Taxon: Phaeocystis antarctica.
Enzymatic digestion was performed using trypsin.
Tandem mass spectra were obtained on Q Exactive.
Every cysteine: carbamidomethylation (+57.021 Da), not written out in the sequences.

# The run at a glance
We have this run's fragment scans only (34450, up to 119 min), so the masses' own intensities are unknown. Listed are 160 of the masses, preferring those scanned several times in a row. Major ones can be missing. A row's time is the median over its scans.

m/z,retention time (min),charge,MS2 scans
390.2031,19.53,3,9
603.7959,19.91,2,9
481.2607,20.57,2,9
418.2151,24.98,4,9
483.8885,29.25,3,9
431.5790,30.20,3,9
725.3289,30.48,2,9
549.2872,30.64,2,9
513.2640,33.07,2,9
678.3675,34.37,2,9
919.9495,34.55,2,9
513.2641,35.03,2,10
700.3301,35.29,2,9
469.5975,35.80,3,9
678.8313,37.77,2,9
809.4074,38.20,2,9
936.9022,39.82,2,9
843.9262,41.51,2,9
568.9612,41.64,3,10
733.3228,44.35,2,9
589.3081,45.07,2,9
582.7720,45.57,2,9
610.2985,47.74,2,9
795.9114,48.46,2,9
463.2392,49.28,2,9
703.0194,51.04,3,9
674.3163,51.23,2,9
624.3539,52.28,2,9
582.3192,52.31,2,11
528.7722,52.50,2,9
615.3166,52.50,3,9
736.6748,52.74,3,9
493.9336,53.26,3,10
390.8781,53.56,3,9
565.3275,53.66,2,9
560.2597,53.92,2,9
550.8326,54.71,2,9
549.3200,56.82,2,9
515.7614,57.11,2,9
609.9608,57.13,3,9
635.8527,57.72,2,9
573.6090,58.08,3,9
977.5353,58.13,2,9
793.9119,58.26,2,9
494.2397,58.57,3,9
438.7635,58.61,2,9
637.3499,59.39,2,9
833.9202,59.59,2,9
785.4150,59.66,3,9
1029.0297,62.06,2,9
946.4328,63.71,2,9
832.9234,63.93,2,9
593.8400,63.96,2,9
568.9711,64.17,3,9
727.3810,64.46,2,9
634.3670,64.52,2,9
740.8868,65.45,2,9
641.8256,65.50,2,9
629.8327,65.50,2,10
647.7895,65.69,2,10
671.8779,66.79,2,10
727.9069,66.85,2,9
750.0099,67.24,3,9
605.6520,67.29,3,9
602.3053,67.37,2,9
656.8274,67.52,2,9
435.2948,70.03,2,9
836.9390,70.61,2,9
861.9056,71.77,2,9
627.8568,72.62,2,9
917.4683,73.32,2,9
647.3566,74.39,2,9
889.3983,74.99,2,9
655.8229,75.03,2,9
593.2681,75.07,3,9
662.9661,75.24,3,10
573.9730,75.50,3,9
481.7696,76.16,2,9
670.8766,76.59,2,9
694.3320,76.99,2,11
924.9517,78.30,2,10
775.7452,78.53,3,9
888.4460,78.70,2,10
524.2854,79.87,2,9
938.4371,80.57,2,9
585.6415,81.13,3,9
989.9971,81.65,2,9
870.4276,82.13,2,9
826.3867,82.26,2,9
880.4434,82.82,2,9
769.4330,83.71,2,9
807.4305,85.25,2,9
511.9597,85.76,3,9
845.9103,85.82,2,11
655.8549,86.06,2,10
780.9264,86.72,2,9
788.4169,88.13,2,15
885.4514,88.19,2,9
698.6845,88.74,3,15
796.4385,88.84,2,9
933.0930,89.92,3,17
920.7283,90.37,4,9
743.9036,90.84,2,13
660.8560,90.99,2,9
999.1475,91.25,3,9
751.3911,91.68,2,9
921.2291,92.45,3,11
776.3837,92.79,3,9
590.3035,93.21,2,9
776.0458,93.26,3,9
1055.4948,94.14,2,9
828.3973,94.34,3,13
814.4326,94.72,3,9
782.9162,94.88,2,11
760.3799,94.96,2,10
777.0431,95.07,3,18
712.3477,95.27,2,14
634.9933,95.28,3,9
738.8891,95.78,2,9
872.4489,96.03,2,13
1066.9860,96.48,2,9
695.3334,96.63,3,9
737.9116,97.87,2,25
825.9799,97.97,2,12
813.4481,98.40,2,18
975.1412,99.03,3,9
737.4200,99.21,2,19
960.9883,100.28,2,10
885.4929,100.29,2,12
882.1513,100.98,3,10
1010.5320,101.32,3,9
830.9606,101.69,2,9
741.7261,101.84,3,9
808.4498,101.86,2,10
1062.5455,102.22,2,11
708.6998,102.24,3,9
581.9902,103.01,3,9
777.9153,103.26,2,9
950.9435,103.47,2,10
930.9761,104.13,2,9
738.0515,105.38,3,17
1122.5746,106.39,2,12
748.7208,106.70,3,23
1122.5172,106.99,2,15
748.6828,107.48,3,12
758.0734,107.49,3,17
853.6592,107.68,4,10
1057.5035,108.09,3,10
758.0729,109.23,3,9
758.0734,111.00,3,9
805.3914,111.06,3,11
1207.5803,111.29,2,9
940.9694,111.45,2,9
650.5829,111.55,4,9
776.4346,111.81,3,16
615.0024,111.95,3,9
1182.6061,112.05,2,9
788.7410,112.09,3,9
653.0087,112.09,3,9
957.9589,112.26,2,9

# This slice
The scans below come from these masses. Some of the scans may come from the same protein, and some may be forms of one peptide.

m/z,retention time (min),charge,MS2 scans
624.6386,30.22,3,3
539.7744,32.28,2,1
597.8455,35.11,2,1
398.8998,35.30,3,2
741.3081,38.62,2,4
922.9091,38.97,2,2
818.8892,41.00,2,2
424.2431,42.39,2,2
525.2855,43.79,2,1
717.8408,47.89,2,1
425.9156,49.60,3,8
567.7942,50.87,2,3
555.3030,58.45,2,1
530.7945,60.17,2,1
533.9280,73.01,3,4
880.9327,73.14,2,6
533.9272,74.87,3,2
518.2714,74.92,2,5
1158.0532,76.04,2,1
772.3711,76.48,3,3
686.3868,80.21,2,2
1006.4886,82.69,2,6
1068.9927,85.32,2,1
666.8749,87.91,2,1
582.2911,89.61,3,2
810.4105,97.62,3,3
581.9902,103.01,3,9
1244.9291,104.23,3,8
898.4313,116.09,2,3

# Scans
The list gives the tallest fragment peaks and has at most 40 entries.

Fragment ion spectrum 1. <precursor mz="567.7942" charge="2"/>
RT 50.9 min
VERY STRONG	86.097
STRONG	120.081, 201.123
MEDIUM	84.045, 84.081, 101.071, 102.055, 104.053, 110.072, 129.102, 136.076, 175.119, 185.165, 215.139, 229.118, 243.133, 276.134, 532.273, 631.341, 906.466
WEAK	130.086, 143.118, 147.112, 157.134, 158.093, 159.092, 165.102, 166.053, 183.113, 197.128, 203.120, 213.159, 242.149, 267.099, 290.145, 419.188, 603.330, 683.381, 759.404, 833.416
Identified fragments: y1 +R 175.12 | y2 +D 290.15 | y3 +E 419.19 | y4 +I 532.27 | y5 +V 631.34 | y6 +Q 759.40 | y7 +F 906.47 | b2 +VE 229.12 | y1-17 158.09 | a2 201.12 | int(VI-28) 185.17 | int(VI) 213.16 | int(IE-28) 215.14 | int(IE) 243.13 | int(FQ) 276.13 | imm(E-18) 84.05 | imm(L/I) 86.10 | imm(Q) 101.07 | imm(E) 102.06 | imm(F) 120.08
Candidate: VEFQVIEDR, 99%
Protein: CSD domain-containing protein (PANT1444_LOCUS8356, A0A7S0EH47)

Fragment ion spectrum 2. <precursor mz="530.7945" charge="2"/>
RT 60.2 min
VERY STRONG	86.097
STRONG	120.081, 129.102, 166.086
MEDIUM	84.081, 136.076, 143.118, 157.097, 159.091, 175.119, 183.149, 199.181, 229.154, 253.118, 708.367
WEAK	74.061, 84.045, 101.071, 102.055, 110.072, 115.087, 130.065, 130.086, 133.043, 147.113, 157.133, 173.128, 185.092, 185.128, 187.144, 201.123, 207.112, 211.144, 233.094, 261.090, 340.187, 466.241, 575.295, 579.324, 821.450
Identified fragments: y1 +R 175.12 | y4 +GSF 466.24 | y5 +L 579.32 | y6 +E 708.37 | y7 +L 821.45 | a2 115.09 | int(PLE) 340.19 | imm(E-18) 84.05 | imm(L/I) 86.10 | imm(E) 102.06 | imm(F) 120.08
Candidate: AAPLELGSFR, 99%
Protein: Uncharacterized protein (PANT1444_LOCUS2749, A0A7S0HEB3)

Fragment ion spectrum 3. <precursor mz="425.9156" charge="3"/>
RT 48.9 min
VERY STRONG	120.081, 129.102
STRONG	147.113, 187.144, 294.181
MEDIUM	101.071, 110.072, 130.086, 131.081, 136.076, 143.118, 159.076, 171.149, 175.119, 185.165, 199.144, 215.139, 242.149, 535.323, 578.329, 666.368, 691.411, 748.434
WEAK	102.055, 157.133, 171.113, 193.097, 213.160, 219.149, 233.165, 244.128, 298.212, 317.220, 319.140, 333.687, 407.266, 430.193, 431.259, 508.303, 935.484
Identified fragments: y1 +K 147.11 | y2 +F 294.18 | y3 +I 407.27 | y5 +GA 535.32 | y7 +GV 691.41 | y9 +DE 935.48 | b2 +IV 213.16 | y1-18 129.10 | y1-17 130.09 | a2 185.17 | int(GAI) 242.15 | int(KDEG) 430.19 | imm(E) 102.06 | imm(F) 120.08
Candidate: IVKDEGVGAIFK, 99%
Protein: ADP/ATP translocase (PANT1444_LOCUS9932, A0A7S0HHP4)

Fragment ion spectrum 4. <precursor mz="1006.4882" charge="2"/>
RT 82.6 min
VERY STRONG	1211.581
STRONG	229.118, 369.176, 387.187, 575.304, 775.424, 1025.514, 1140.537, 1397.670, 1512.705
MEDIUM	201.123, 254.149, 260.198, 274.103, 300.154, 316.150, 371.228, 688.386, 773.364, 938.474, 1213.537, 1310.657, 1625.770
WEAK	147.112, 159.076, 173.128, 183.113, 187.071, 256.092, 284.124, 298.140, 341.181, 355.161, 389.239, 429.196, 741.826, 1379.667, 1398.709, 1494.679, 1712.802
Identified fragments: y1 +K 147.11 | y2 +L 260.20 | y3 +E 389.24 | y5 +GE 575.30 | y6 +L 688.39 | y7 +S 775.42 | y8 +Y 938.47 | y9 +S 1025.51 | y10 +D 1140.54 | y11 +A 1211.58 | y12 +V 1310.66 | y13 +S 1397.67 | y14 +D 1512.71 | y15 +L 1625.77 | y16 +S 1712.80 | b2 +LD 229.12 | b3 +A 300.15 | b4 +S 387.19 | b15 1494.68 | y3-18 371.23 | y13-18 1379.67 | b4-18 369.18 | a2 201.12 | int(AS) 159.08 | int(DA) 187.07 | int(DAS-18) 256.09 | int(DAS) 274.10 | int(SLD-18) 298.14 | int(SLD) 316.15 | int(LGEE) 429.20
Candidate: LDASLDSVADSYSLGEELK, 99%
Protein: peptidylprolyl isomerase (PANT1444_LOCUS20519, A0A7S0I4M1)

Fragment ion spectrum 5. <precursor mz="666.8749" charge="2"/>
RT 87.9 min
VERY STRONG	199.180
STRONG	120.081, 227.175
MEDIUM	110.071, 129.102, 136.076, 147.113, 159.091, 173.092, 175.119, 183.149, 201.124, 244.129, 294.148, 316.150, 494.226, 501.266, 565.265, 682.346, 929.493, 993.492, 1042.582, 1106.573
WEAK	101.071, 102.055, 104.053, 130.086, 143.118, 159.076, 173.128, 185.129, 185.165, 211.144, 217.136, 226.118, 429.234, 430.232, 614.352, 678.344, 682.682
Identified fragments: y1 +K 147.11 | y2 +M[Oxidation] 294.15 | y4 +AE 494.23 | y5 +A 565.27 | y6 +L 678.34 | y9 +SDL 993.49 | y10 +I 1106.57 | b2 +IL 227.18 | y1-18 129.10 | y1-17 130.09 | y4-64 430.23 | y5-64 501.27 | y6-64 614.35 | y9-64 929.49 | y10-64 1042.58 | a2 199.18 | int(IS-28) 173.13 | int(LA) 185.13 | int(IS) 201.12 | int(ISD) 316.15 | int(LISD) 429.23 | imm(E) 102.06 | imm(M) 104.05
Candidate: ILISDLLAAEM[Oxidation]K, 99%
Protein: Glycerol-3-phosphate dehydrogenase [NAD(+)] (PANT1444_LOCUS14174, A0A7S0EYM2)

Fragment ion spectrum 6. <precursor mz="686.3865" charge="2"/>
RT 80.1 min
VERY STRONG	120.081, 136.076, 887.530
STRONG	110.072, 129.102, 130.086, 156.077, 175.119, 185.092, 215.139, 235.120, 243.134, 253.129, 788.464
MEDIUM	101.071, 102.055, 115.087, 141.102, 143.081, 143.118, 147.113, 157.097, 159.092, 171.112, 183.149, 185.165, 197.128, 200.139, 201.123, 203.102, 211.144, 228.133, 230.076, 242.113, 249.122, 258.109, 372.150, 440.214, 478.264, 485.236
Identified fragments: y1 +R 175.12 | y7 788.46 | y8 +V 887.53 | b2 +AA 143.08 | b3 +D 258.11 | b4 +N 372.15 | b5 +I 485.24 | a2 115.09 | imm(Q) 101.07
Candidate: AADNIVTQVLTAR, 99%
Protein: GMP synthase (glutamine-hydrolyzing) (PANT1444_LOCUS6923, A0A7S0HDV0)

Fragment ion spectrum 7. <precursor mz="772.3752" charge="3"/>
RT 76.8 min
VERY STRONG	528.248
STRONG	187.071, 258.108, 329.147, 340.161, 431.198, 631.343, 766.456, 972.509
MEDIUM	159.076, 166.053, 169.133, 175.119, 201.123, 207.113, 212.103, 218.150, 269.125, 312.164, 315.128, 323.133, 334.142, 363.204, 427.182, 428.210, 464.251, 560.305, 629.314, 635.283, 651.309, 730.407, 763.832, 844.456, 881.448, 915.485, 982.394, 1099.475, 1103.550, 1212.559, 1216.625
Identified fragments: y2 +AK 218.15 | y5 +NEV 560.31 | y6 +A 631.34 | y7 +V 730.41 | y8 +N 844.46 | y9 +A 915.49 | y10 +G 972.51 | y11 +M 1103.55 | y12 +L 1216.63 | b3 +GPN 269.13 | b4 +A 340.16 | b7 +PDV 651.31 | b11 1099.48 | b12 +L 1212.56 | y2-17 201.12 | b4-17 323.13 | b10-18 982.39 | int(PN) 212.10 | int(ANE) 315.13 | int(M[Oxidation]SV) 334.14 | int(PDVD) 427.18
Candidate: GPNAPDVDM[Oxidation]SVLMGANVANEVAK, 99%
Protein: Glycerol-3-phosphate dehydrogenase [NAD(+)] (PANT1444_LOCUS14174, A0A7S0EYM2)

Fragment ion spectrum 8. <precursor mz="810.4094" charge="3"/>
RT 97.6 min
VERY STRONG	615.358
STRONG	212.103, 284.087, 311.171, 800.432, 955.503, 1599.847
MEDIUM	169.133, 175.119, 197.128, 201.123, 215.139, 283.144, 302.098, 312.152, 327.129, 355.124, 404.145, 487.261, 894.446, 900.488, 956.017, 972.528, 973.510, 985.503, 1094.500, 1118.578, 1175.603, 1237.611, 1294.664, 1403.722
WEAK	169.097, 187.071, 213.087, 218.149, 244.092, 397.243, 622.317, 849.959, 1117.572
Identified fragments: y2 +AK 218.15 | y10 972.53 | b9 894.45 | y2-17 201.12 | y10-17 955.50 | b2-17 169.10 | b11-18 1094.50
Candidate: KGPNAPDVDMSVLMGANVANEVAK as its M+2 isotope, 45% / none of these, 55%
Protein: Glycerol-3-phosphate dehydrogenase [NAD(+)] (PANT1444_LOCUS14174, A0A7S0EYM2), if the peptide is right

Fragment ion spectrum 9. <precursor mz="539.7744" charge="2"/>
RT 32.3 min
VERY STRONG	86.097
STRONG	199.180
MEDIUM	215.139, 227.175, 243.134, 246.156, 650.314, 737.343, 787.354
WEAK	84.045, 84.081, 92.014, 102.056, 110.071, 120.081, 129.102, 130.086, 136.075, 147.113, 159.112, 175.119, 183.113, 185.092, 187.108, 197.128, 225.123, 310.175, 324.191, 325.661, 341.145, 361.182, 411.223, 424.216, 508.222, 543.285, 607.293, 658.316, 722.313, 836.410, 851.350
Identified fragments: y1 +K 147.11 | y2 +Y 310.18 | y3 +N 424.22 | y5 +PE 650.31 | y5^2+ 325.66 | y6 +S 737.34 | y7 +V 836.41 | b2 +EL 243.13 | y1-18 129.10 | y1-17 130.09 | b2-18 225.12 | b3-18 324.19 | b4-18 411.22 | a1 102.06 | a2 215.14 | int(VS-28) 159.11 | int(SP) 185.09 | int(VS) 187.11 | int(PEN) 341.15 | imm(E-18) 84.05 | imm(K-17) 84.08 | imm(L/I) 86.10 | imm(Y) 136.08
Candidate: ELVSPENYK, 99%
Protein: peptidylprolyl isomerase (PANT1444_LOCUS20519, A0A7S0I4M1)

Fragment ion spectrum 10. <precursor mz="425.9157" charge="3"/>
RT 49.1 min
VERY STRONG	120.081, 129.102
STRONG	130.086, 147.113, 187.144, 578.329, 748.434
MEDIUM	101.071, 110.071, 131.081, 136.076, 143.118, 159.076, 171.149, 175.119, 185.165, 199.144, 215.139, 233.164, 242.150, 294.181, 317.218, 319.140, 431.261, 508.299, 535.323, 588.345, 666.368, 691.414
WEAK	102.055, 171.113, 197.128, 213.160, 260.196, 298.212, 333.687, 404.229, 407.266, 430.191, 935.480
The same precursor as scan 3 and at about the same time. Recurring here: scan 3's b2, y1, y2, y3, y5, y7 and y9.
Identified fragments: y1 +K 147.11 | y2 +F 294.18 | y3 +I 407.27 | y5 +GA 535.32 | y7 +GV 691.41 | y9 +DE 935.48 | b2 +IV 213.16 | y1-18 129.10 | y1-17 130.09 | a2 185.17 | int(GAI) 242.15 | int(KDEG) 430.19 | imm(E) 102.06 | imm(F) 120.08
Candidate: IVKDEGVGAIFK, 99%
Protein: ADP/ATP translocase (PANT1444_LOCUS9932, A0A7S0HHP4)

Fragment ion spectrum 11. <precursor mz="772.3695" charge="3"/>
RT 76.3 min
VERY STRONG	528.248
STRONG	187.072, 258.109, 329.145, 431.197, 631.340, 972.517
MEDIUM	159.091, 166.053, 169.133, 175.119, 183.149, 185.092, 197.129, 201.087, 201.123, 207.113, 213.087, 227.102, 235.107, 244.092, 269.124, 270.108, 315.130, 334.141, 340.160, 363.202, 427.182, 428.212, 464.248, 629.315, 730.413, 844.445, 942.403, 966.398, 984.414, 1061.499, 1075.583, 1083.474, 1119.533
The same precursor as scan 7. A modification may sit on another residue here, which would move the fragments between the two sites. The peaks in common include scan 7's b3, b4, y6, y7, y8 and y10.
Identified fragments: y6 631.34 | y7 +V 730.41 | y8 +N 844.45 | y10 +GA 972.52 | y11 +M[Oxidation] 1119.53 | b3 +GPN 269.12 | b4 +A 340.16 | b10 984.41 | b11 +V 1083.47 | y2-17 201.12 | b10-18 966.40 | int(ANE) 315.13 | int(PDVD) 427.18
Candidate: GPNAPDVDMSVLM[Oxidation]GANVANEVAK, 90%
Protein: Glycerol-3-phosphate dehydrogenase [NAD(+)] (PANT1444_LOCUS14174, A0A7S0EYM2)

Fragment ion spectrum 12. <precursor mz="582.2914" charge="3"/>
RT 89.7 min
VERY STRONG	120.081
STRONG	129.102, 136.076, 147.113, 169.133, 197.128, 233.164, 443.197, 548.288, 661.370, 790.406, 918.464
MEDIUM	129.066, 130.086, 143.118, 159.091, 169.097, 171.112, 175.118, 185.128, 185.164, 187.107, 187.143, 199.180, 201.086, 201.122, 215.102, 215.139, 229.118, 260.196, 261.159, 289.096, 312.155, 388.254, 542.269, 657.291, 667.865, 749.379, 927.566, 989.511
Identified fragments: y1 +K 147.11 | y2 +L 260.20 | y4 +GA 388.25 | y5 +C 548.29 | y6 +L 661.37 | y7 +E 790.41 | y9 +GA 918.46 | y10 +A 989.51 | b2 +VD 215.10 | b3 +P 312.16 | b5 +VM 542.27 | b6 +D 657.29 | y1-18 129.10 | y1-17 130.09 | a2 187.11 | int(CGA) 289.10 | int(DPVM) 443.20
Candidate: VDPVMDVAGAELCGALK, 99%
Protein: Glycerol-3-phosphate dehydrogenase [NAD(+)] (PANT1444_LOCUS14174, A0A7S0EYM2)

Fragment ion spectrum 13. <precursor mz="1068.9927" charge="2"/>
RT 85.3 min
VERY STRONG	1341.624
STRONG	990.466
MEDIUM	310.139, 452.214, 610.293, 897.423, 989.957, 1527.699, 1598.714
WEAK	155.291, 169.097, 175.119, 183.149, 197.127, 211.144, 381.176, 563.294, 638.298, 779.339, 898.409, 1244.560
Identified fragments: y1 +R 175.12 | y5 563.29 | y8 +YGN 897.42 | y11 +AFE 1244.56 | y12 +P 1341.62 | y13 +W 1527.70 | y18^2+ 989.96 | int(PA) 169.10 | int(PPD) 310.14 | int(PPDA) 381.18 | int(PPDAA) 452.21 | int(PPDAAW) 638.30 | y18^2+ iso1 990.47
Candidate: ASPPDAAWPAFEYGNPGSFR, 90%
Protein: Protoporphyrinogen oxidase (PANT1444_LOCUS7479, A0A7S0EFG3)

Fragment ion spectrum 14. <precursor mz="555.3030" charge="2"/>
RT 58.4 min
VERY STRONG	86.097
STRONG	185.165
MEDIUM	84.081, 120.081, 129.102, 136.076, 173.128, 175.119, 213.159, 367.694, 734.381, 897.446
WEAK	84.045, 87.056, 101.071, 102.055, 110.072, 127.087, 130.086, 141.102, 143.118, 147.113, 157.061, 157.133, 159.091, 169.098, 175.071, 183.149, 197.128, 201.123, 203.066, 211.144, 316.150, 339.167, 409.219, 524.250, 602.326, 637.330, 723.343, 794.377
Identified fragments: y1 +R 175.12 | y3 +YA 409.22 | y4 +D 524.25 | y5 +L 637.33 | y6 +P 734.38 | y6^2+ 367.69 | y7 +Y 897.45 | b2 +IV 213.16 | a2 185.17 | int(PL-28) 183.15 | int(PL) 211.14 | imm(L/I) 86.10 | imm(Y) 136.08
Candidate: IVYPLDYAR, 99%
Protein: ADP/ATP translocase (PANT1444_LOCUS9932, A0A7S0HHP4)

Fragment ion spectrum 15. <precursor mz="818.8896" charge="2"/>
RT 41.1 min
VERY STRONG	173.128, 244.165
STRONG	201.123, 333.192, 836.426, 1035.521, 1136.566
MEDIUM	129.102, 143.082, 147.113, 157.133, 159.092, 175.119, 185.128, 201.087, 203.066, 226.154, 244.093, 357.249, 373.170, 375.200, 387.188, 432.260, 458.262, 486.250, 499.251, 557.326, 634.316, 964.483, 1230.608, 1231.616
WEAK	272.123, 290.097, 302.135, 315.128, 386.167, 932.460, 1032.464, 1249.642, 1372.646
Identified fragments: y1 +K 147.11 | y2 +P 244.17 | y3 +I 357.25 | y5 +AE 557.33 | b2 +SL 201.12 | y1-18 129.10 | y2-18 226.15 | a2 173.13 | int(SDS) 290.10
Candidate: SLSDSNTM[Oxidation]EVAEIPK, 90%
Protein: Uncharacterized protein (PANT1444_LOCUS5372, A0A7S0HBY1)

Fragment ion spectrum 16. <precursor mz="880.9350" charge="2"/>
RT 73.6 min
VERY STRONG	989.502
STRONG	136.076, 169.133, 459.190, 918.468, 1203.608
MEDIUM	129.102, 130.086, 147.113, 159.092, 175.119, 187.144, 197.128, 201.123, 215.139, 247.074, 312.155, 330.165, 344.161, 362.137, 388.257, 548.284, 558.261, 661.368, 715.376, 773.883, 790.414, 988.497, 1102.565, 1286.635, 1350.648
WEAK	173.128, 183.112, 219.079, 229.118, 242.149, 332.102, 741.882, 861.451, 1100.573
Relative to scan 12, this peptide measures about 16.00 Da heavier. Shared peaks include scan 12's b3, y1, y4, y5, y6, y7, y9 and y10. Moved by the same mass: that scan's b5 to 558.26.
Identified fragments: y1 +K 147.11 | y4 +GAL 388.26 | y5 +C 548.28 | y6 +L 661.37 | y7 +E 790.41 | y8 +A 861.45 | y9 +G 918.47 | y10 +A 989.50 | y12 +DV 1203.61 | y13 +M[Oxidation] 1350.65 | y15^2+ +PV 773.88 | b3 +VDP 312.16 | b5 +VM[Oxidation] 558.26 | y1-18 129.10 | y1-17 130.09 | y13-64 1286.64 | y15-64^2+ 741.88 | int(PV-28) 169.13 | int(PV) 197.13 | int(GAL) 242.15 | int(PVM[Oxidation]) 344.16 | int(VM[Oxidation]D) 362.14 | int(DPVM[Oxidation]) 459.19
Candidate: VDPVM[Oxidation]DVAGAELCGALK, 99%
Protein: Glycerol-3-phosphate dehydrogenase [NAD(+)] (PANT1444_LOCUS14174, A0A7S0EYM2)

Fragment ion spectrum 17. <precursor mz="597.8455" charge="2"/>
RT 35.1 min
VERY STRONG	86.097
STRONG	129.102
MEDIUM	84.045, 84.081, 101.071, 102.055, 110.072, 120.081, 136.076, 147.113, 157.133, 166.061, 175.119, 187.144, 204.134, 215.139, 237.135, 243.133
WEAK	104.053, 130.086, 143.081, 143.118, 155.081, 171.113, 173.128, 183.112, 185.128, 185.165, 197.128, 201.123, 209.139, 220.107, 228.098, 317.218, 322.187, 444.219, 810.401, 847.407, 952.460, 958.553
Identified fragments: y1 +K 147.11 | y2 +G 204.13 | y3 +L 317.22 | y9 958.55 | b2 +VH 237.14 | y1-18 129.10 | y1-17 130.09 | y6-17^2+ 322.19 | a2 209.14 | imm(E-18) 84.05 | imm(K-17) 84.08 | imm(L/I) 86.10 | imm(Q) 101.07 | imm(E) 102.06 | imm(H) 110.07
Candidate: VHQAVLTELGK, 90%
Protein: peptidylprolyl isomerase (PANT1444_LOCUS20519, A0A7S0I4M1)

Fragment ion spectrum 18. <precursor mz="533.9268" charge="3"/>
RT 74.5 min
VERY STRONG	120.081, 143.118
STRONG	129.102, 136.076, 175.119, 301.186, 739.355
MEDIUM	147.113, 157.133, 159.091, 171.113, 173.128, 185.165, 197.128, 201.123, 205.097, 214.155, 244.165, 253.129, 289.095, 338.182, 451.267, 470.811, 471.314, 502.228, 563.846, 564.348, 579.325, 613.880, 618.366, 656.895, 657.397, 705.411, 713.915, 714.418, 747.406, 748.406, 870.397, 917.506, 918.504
Identified fragments: y1 +R 175.12 | y2 +Y 338.18 | y3 +I 451.27 | y4 +Q 579.33 | y5 +C 739.36 | y6 +M 870.40 | b4-18 502.23 | imm(F) 120.08 | imm(Y) 136.08
Candidate: EKDFPLMCQIYR, 99%
Protein: Glycerol-3-phosphate dehydrogenase [NAD(+)] (PANT1444_LOCUS14174, A0A7S0EYM2)

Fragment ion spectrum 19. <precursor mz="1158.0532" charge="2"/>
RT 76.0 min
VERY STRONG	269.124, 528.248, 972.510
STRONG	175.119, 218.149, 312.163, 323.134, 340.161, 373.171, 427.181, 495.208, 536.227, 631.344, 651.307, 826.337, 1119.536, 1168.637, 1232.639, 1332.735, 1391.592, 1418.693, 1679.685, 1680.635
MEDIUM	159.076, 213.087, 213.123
The same neutral mass as scan 11, in a different charge state and at about the same time. Recurring here: that scan's b3, b4, y6, y10 and y11.
Identified fragments: y2 +AK 218.15 | y6 631.34 | y10 972.51 | y11 +M[Oxidation] 1119.54 | y12 +L 1232.64 | b3 +GPN 269.12 | b4 +A 340.16 | b7 +PDV 651.31 | y12-64 1168.64 | b4-17 323.13 | int(PDVD) 427.18
Candidate: GPNAPDVDMSVLM[Oxidation]GANVANEVAK, 90%
Protein: Glycerol-3-phosphate dehydrogenase [NAD(+)] (PANT1444_LOCUS14174, A0A7S0EYM2)

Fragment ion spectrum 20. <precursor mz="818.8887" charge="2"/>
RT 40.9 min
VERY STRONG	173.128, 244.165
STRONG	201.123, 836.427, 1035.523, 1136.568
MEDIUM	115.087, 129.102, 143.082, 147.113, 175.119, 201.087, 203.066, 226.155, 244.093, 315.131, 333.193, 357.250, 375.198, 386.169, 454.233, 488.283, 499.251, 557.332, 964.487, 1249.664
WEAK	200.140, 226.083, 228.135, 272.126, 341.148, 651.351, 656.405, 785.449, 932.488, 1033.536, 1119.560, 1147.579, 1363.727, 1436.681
Same precursor as scan 15 and at about the same time. The peaks in common include scan 15's b2, y1, y2, y3 and y5.
Identified fragments: y1 +K 147.11 | y2 +P 244.17 | y3 +I 357.25 | y5 +AE 557.33 | y6 +V 656.41 | y7 +E 785.45 | y8 +M[Oxidation] 932.49 | y9 +T 1033.54 | y10 +N 1147.58 | y13 +SDS 1436.68 | b2 +SL 201.12 | y1-18 129.10 | a2 173.13
Candidate: SLSDSNTM[Oxidation]EVAEIPK, 99%
Protein: Uncharacterized protein (PANT1444_LOCUS5372, A0A7S0HBY1)

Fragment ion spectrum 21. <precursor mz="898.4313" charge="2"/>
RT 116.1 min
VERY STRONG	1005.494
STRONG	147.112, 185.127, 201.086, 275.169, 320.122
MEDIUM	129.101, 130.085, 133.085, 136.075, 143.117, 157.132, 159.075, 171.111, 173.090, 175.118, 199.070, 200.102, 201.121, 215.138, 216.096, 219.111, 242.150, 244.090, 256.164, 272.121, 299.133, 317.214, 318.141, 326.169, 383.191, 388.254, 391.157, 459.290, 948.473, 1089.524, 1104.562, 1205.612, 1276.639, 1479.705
Identified fragments: y1 +K 147.11 | y3 +GA 275.17 | y4 +I 388.25 | y5 +A 459.29 | y9 948.47 | y10 +G 1005.49 | y11 +V 1104.56 | y12 +T 1205.61 | y13 +A 1276.64 | b3 +GDF 320.12 | b4 +A 391.16 | y1-18 129.10 | y1-17 130.09 | y2-17 201.12 | int(IG-28) 143.12 | int(LA-28) 157.13 | int(IG) 171.11 | int(AT) 173.09 | int(LA) 185.13 | int(AE) 201.09 | int(FA) 219.11 | int(AIG) 242.15 | int(AEA) 272.12
Candidate: GDFAEATVGCTDLAIGAK, 99%
Protein: Glycerol-3-phosphate dehydrogenase [NAD(+)] (PANT1444_LOCUS14174, A0A7S0EYM2)

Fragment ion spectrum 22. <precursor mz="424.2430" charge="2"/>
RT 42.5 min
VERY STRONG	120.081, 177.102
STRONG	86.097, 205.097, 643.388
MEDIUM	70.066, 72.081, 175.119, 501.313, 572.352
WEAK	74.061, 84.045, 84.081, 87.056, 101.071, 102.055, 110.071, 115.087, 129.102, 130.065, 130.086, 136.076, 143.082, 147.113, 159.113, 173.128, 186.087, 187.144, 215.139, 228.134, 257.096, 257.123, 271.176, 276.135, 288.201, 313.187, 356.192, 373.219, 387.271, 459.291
Identified fragments: y1 +R 175.12 | y2 +L 288.20 | y3 +V 387.27 | y4 +N 501.31 | y5 +A 572.35 | y6 +A 643.39 | b2 +GF 205.10 | b3 +A 276.14 | y2-17 271.18 | a2 177.10 | int(AA-28) 115.09 | int(AA) 143.08 | int(AN) 186.09 | int(AAN) 257.12 | int(AANV) 356.19 | imm(V) 72.08 | imm(L/I) 86.10 | imm(N) 87.06 | imm(F) 120.08
Candidate: GFAANVLR, 99%
Protein: ADP/ATP translocase (PANT1444_LOCUS9932, A0A7S0HHP4)

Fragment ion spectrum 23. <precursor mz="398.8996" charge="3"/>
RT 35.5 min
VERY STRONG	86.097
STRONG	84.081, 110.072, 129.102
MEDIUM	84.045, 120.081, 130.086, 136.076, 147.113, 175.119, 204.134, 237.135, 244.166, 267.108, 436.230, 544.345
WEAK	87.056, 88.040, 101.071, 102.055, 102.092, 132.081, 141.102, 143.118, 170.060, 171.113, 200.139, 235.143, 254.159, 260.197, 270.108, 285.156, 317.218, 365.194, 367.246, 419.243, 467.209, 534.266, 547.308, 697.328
Same neutral mass as scan 17, at another charge and at about the same time. Recurring here: scan 17's b2, y1, y2 and y3.
Identified fragments: y1 +K 147.11 | y2 +G 204.13 | y3 +L 317.22 | y5 +TE 547.31 | b2 +VH 237.14 | b3 +Q 365.19 | b4 +A 436.23 | y1-18 129.10 | y1-17 130.09 | int(AV-28) 143.12 | int(AV) 171.11 | imm(E-18) 84.05 | imm(K-17) 84.08 | imm(L/I) 86.10 | imm(Q) 101.07 | imm(E) 102.06 | imm(H) 110.07
Candidate: VHQAVLTELGK, 99%
Protein: peptidylprolyl isomerase (PANT1444_LOCUS20519, A0A7S0I4M1)

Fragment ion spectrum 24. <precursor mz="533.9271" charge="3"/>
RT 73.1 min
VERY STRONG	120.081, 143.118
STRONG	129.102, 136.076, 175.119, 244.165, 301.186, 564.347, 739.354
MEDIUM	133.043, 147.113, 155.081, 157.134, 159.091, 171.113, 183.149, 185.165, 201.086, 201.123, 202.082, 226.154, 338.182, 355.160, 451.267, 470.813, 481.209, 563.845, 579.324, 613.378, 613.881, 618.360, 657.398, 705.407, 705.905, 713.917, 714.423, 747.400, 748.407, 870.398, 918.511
Same precursor as scan 18. The peaks in common include scan 18's y1, y2, y3, y4, y5 and y6.
Identified fragments: y1 +R 175.12 | y2 +Y 338.18 | y3 +I 451.27 | y4 +Q 579.32 | y5 +C 739.35 | y6 +M 870.40 | b3-18 355.16 | imm(F) 120.08 | imm(C(cam)) 133.04 | imm(Y) 136.08
Candidate: EKDFPLMCQIYR, 99%
Protein: Glycerol-3-phosphate dehydrogenase [NAD(+)] (PANT1444_LOCUS14174, A0A7S0EYM2)

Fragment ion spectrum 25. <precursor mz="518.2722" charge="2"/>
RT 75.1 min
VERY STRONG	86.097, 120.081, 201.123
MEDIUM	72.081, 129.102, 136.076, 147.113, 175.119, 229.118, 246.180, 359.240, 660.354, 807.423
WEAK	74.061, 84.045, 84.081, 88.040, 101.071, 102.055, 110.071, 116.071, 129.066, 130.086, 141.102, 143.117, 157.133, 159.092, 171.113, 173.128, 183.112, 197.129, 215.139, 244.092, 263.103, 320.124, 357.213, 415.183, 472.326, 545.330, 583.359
Identified fragments: y1 +K 147.11 | y2 +V 246.18 | y5 +GLE 545.33 | y6 +D 660.35 | y7 +F 807.42 | b2 +DL 229.12 | y1-18 129.10 | y1-17 130.09 | y3-18 357.21 | a1 88.04 | a2 201.12 | int(GL-28) 143.12 | int(GL) 171.11 | int(FD) 263.10 | int(FDG) 320.12 | int(DGLE) 415.18 | imm(V) 72.08 | imm(E-18) 84.05 | imm(K-17) 84.08 | imm(L/I) 86.10 | imm(E) 102.06 | imm(F) 120.08
Candidate: DLFDGLEVK, 99%
Protein: Glutaredoxin domain-containing protein (PANT1444_LOCUS20088, A0A7S0I3C5)

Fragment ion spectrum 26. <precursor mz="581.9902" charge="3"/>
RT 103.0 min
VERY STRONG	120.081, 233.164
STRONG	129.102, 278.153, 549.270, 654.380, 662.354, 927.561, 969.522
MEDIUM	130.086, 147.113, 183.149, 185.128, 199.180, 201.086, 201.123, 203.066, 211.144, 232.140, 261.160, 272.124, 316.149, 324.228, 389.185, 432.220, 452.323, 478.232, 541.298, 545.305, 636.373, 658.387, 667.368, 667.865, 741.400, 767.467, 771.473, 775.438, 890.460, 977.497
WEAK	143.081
Identified fragments: y1 +K 147.11 | y2 +M 278.15 | y4 +AE 478.23 | y5 +A 549.27 | y6 +L 662.35 | y7 +L 775.44 | y8 +D 890.46 | y9 +S 977.50 | b2 +DS 203.07 | b5 +KPI 541.30 | b6 +L 654.38 | b7 +I 767.47 | b9 +SD 969.52 | y1-18 129.10 | y1-17 130.09 | y3-18 389.19 | b6-18 636.37 | int(AA) 143.08 | int(PI-28) 183.15 | int(LA) 185.13 | int(AE) 201.09 | int(IS) 201.12 | int(PI) 211.14 | int(AAE) 272.12 | int(ISD) 316.15 | int(PIL) 324.23 | int(KPIL) 452.32
Candidate: DSKPILISDLLAAEMK, 99%
Protein: Glycerol-3-phosphate dehydrogenase [NAD(+)] (PANT1444_LOCUS14174, A0A7S0EYM2)

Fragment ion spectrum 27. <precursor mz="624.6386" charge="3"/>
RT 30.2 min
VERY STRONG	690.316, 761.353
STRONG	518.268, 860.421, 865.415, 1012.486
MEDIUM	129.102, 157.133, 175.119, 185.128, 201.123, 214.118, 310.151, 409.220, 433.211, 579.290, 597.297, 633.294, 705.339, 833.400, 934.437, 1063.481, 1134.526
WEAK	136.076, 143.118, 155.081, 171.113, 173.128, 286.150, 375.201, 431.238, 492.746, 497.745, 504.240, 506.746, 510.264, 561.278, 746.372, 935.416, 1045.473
Identified fragments: y1 +R 175.12 | y5 431.24 | y6 +S 518.27 | y7 +D 633.29 | y8 +G 690.32 | y9 +A 761.35 | y10 +V 860.42 | b3 +ATH 310.15 | b4 +V 409.22 | b5 +T 510.26 | b6 +S 597.30 | b10 865.42 | b10^2+ 433.21 | b11 +F 1012.49 | b11^2+ 506.75 | y3-17 286.15 | b2-18 155.08 | b6-18 579.29 | b11-18^2+ 497.75 | int(VA-28) 143.12 | int(VA) 171.11 | int(VT-28) 173.13 | int(VT) 201.12 | int(GFVA) 375.20
Candidate: ATHVTSPGGGFVAGDSGAGAR, 99%
Protein: CSD domain-containing protein (PANT1444_LOCUS8356, A0A7S0EH47)

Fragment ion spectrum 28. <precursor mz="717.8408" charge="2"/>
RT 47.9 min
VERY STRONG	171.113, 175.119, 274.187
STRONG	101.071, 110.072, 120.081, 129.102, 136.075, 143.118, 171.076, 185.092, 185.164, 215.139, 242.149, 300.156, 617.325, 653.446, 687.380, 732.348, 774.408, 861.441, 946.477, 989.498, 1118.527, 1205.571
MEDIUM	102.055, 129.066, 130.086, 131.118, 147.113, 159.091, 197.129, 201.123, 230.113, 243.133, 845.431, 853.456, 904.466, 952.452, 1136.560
Identified fragments: y1 +R 175.12 | y2 +V 274.19 | y5 +LDD 617.33 | y6 +D 732.35 | y7 +L 845.43 | y8 +T 946.48 | y10 +GD 1118.53 | y11 +S 1205.57 | b2 +GA 129.07 | b3 +T 230.11 | a2 101.07
Candidate: GATSGDTLDLDDVR, 99%
Protein: phosphoribosyl-AMP cyclohydrolase (PANT1444_LOCUS16889, A0A7S0F3Q9)

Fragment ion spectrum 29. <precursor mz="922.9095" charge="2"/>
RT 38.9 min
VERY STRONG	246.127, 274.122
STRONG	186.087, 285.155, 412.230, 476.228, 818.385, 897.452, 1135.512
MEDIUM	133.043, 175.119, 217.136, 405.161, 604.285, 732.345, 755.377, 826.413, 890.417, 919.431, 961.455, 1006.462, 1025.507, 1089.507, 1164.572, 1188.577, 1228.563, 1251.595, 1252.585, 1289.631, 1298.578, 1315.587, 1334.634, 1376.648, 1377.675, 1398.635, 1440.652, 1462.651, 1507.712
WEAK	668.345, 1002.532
Identified fragments: y1 +R 175.12 | y7 818.39 | y8 +T 919.43 | y9 +S 1006.46 | y10 +E 1135.51 | y11 +Y 1298.58 | a2 217.14
Candidate: MLTNSYESTPSQEAMR, 90%
Protein: Cell division cycle 5-like protein (PANT1444_LOCUS19370, A0A7S0I1J8)

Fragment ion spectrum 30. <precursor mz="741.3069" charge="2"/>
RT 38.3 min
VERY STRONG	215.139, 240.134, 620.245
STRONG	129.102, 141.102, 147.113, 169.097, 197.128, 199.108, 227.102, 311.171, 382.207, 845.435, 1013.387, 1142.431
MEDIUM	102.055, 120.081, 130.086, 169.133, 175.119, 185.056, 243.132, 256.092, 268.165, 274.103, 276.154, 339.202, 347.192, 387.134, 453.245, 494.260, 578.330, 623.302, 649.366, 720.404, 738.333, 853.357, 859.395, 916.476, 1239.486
Identified fragments: y1 +K 147.11 | y2 +E 276.15 | y3 +A 347.19 | y4 +F 494.26 | y5 +E 623.30 | y6 +D 738.33 | y7 +D 853.36 | y8 +C 1013.39 | y9 +E 1142.43 | y10 +P 1239.49 | y10^2+ 620.25 | b2 +EL 243.13 | y1-18 129.10 | y1-17 130.09 | a1 102.06 | a2 215.14 | int(PEC) 387.13 | imm(F) 120.08
Candidate: ELPECDDEFAEK, 99%
Protein: peptidylprolyl isomerase (PANT1444_LOCUS20519, A0A7S0I4M1)

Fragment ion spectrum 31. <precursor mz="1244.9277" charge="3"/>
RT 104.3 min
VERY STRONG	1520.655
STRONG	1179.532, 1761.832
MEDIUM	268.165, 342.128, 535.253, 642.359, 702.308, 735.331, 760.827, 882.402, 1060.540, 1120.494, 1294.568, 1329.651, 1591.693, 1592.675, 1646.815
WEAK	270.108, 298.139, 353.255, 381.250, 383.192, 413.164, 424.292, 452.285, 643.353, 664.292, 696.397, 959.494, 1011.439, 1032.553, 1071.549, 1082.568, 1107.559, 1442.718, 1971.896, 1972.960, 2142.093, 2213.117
Identified fragments: y4 535.25 | y5 +E 664.29 | y6 +A 735.33 | y7 +F 882.40 | y8 +E 1011.44 | y10 +PA 1179.53 | y11 +D 1294.57 | y13 +PE 1520.66 | y13^2+ 760.83 | y14 +A 1591.69 | b6 642.36 | b9 +PGY 959.49 | b10 +T 1060.54 | b13 +PGD 1329.65 | b14 +L 1442.72 | b16 +GF 1646.82 | b17 +D 1761.83 | b21 2142.09 | b21^2+ 1071.55 | b22 +A 2213.12 | int(PLG) 268.17 | int(PGD) 270.11 | int(APE) 298.14 | int(PED) 342.13 | int(PLGL) 381.25 | int(PGDL) 383.19 | int(APED) 413.16 | int(PLGLA) 452.29
Candidate: AETALRPGYTPGDLGFDPLGLAPEDPAEFAEMQEK, 90%
Protein: Chlorophyll a-b binding protein, chloroplastic (PANT1444_LOCUS19710, A0A7S0NEM4)

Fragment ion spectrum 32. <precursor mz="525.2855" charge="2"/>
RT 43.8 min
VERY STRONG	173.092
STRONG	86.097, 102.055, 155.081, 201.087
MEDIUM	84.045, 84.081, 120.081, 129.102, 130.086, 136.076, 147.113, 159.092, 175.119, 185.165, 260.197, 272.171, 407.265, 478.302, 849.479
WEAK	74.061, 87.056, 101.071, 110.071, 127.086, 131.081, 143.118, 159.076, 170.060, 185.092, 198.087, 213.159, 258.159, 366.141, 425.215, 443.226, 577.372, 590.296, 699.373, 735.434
Identified fragments: y1 +K 147.11 | y2 +L 260.20 | y3 +F 407.27 | y4 +A 478.30 | y5 +V 577.37 | y7 +GT 735.43 | y9 +GG 849.48 | b2 +AE 201.09 | y1-18 129.10 | y1-17 130.09 | a2 173.09 | int(GT-28) 131.08 | int(GT) 159.08 | imm(T) 74.06 | imm(E-18) 84.05 | imm(K-17) 84.08 | imm(L/I) 86.10 | imm(E) 102.06 | imm(F) 120.08
Candidate: AEGGGTVAFLK, 99%
Protein: ADP/ATP translocase (PANT1444_LOCUS9932, A0A7S0HHP4)

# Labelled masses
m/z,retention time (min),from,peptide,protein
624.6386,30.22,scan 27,ATHVTSPGGGFVAGDSGAGAR,CSD domain-containing protein (A0A7S0EH47)
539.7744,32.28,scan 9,ELVSPENYK,peptidylprolyl isomerase (A0A7S0I4M1)
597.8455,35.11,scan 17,VHQAVLTELGK,peptidylprolyl isomerase (A0A7S0I4M1)
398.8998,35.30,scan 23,VHQAVLTELGK,peptidylprolyl isomerase (A0A7S0I4M1)
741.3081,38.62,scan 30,ELPECDDEFAEK,peptidylprolyl isomerase (A0A7S0I4M1)
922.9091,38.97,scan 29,MLTNSYESTPSQEAMR,Cell division cycle 5-like protein (A0A7S0I1J8)
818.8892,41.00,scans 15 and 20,SLSDSNTM[Oxidation]EVAEIPK,Uncharacterized protein (A0A7S0HBY1)
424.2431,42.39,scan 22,GFAANVLR,ADP/ATP translocase (A0A7S0HHP4)
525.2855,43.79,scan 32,AEGGGTVAFLK,ADP/ATP translocase (A0A7S0HHP4)
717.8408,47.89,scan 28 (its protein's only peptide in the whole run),GATSGDTLDLDDVR,phosphoribosyl-AMP cyclohydrolase (A0A7S0F3Q9) (rests on one peptide)
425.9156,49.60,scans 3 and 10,IVKDEGVGAIFK,ADP/ATP translocase (A0A7S0HHP4)
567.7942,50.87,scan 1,VEFQVIEDR,CSD domain-containing protein (A0A7S0EH47)
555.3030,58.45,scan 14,IVYPLDYAR,ADP/ATP translocase (A0A7S0HHP4)
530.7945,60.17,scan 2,AAPLELGSFR,Uncharacterized protein (A0A7S0HEB3)
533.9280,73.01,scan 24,EKDFPLMCQIYR,Glycerol-3-phosphate dehydrogenase [NAD(+)] (A0A7S0EYM2)
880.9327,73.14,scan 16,VDPVM[Oxidation]DVAGAELCGALK,Glycerol-3-phosphate dehydrogenase [NAD(+)] (A0A7S0EYM2)
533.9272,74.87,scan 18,EKDFPLMCQIYR,Glycerol-3-phosphate dehydrogenase [NAD(+)] (A0A7S0EYM2)
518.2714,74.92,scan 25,DLFDGLEVK,Glutaredoxin domain-containing protein (A0A7S0I3C5)
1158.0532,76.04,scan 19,GPNAPDVDMSVLM[Oxidation]GANVANEVAK,Glycerol-3-phosphate dehydrogenase [NAD(+)] (A0A7S0EYM2)
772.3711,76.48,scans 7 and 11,GPNAPDVDM[Oxidation]SVLMGANVANEVAK,Glycerol-3-phosphate dehydrogenase [NAD(+)] (A0A7S0EYM2)
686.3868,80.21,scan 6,AADNIVTQVLTAR,GMP synthase (glutamine-hydrolyzing) (A0A7S0HDV0)
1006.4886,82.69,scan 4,LDASLDSVADSYSLGEELK,peptidylprolyl isomerase (A0A7S0I4M1)
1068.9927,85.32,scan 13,ASPPDAAWPAFEYGNPGSFR,Protoporphyrinogen oxidase (A0A7S0EFG3)
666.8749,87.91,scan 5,ILISDLLAAEM[Oxidation]K,Glycerol-3-phosphate dehydrogenase [NAD(+)] (A0A7S0EYM2)
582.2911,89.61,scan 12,VDPVMDVAGAELCGALK,Glycerol-3-phosphate dehydrogenase [NAD(+)] (A0A7S0EYM2)
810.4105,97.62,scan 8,KGPNAPDVDMSVLMGANVANEVAK as its M+2 isotope (only a guess),"Glycerol-3-phosphate dehydrogenase [NAD(+)] (A0A7S0EYM2), if the peptide is right"
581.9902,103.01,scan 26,DSKPILISDLLAAEMK,Glycerol-3-phosphate dehydrogenase [NAD(+)] (A0A7S0EYM2)
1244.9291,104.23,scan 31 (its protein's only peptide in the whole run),AETALRPGYTPGDLGFDPLGLAPEDPAEFAEMQEK,"Chlorophyll a-b binding protein, chloroplastic (A0A7S0NEM4) (rests on one peptide)"
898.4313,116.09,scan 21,GDFAEATVGCTDLAIGAK,Glycerol-3-phosphate dehydrogenase [NAD(+)] (A0A7S0EYM2)

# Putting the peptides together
- Scans 1 and 27: 2 peptides of CSD domain-containing protein (PANT1444_LOCUS8356, A0A7S0EH47). These scans cover residues 56-64 and 69-89 of its 226 residues.
- Scans 3, 10, 14, 22 and 32: 4 peptides of ADP/ATP translocase (PANT1444_LOCUS9932, A0A7S0HHP4). These scans cover residues 48-58, 179-187 and 311-330 of its 349 residues.
- Scans 4, 9, 17, 23 and 30: 4 peptides of peptidylprolyl isomerase (PANT1444_LOCUS20519, A0A7S0I4M1). These scans cover residues 74-84, 140-158, 309-320 and 400-408 of its 547 residues.
- Scans 5, 7, 11, 12, 16, 18, 19, 21, 24 and 26: 6 peptides of Glycerol-3-phosphate dehydrogenase [NAD(+)] (PANT1444_LOCUS14174, A0A7S0EYM2). These scans cover residues 152-167, 169-209, 221-237 and 353-364 of its 380 residues. Scan 8 may belong here too.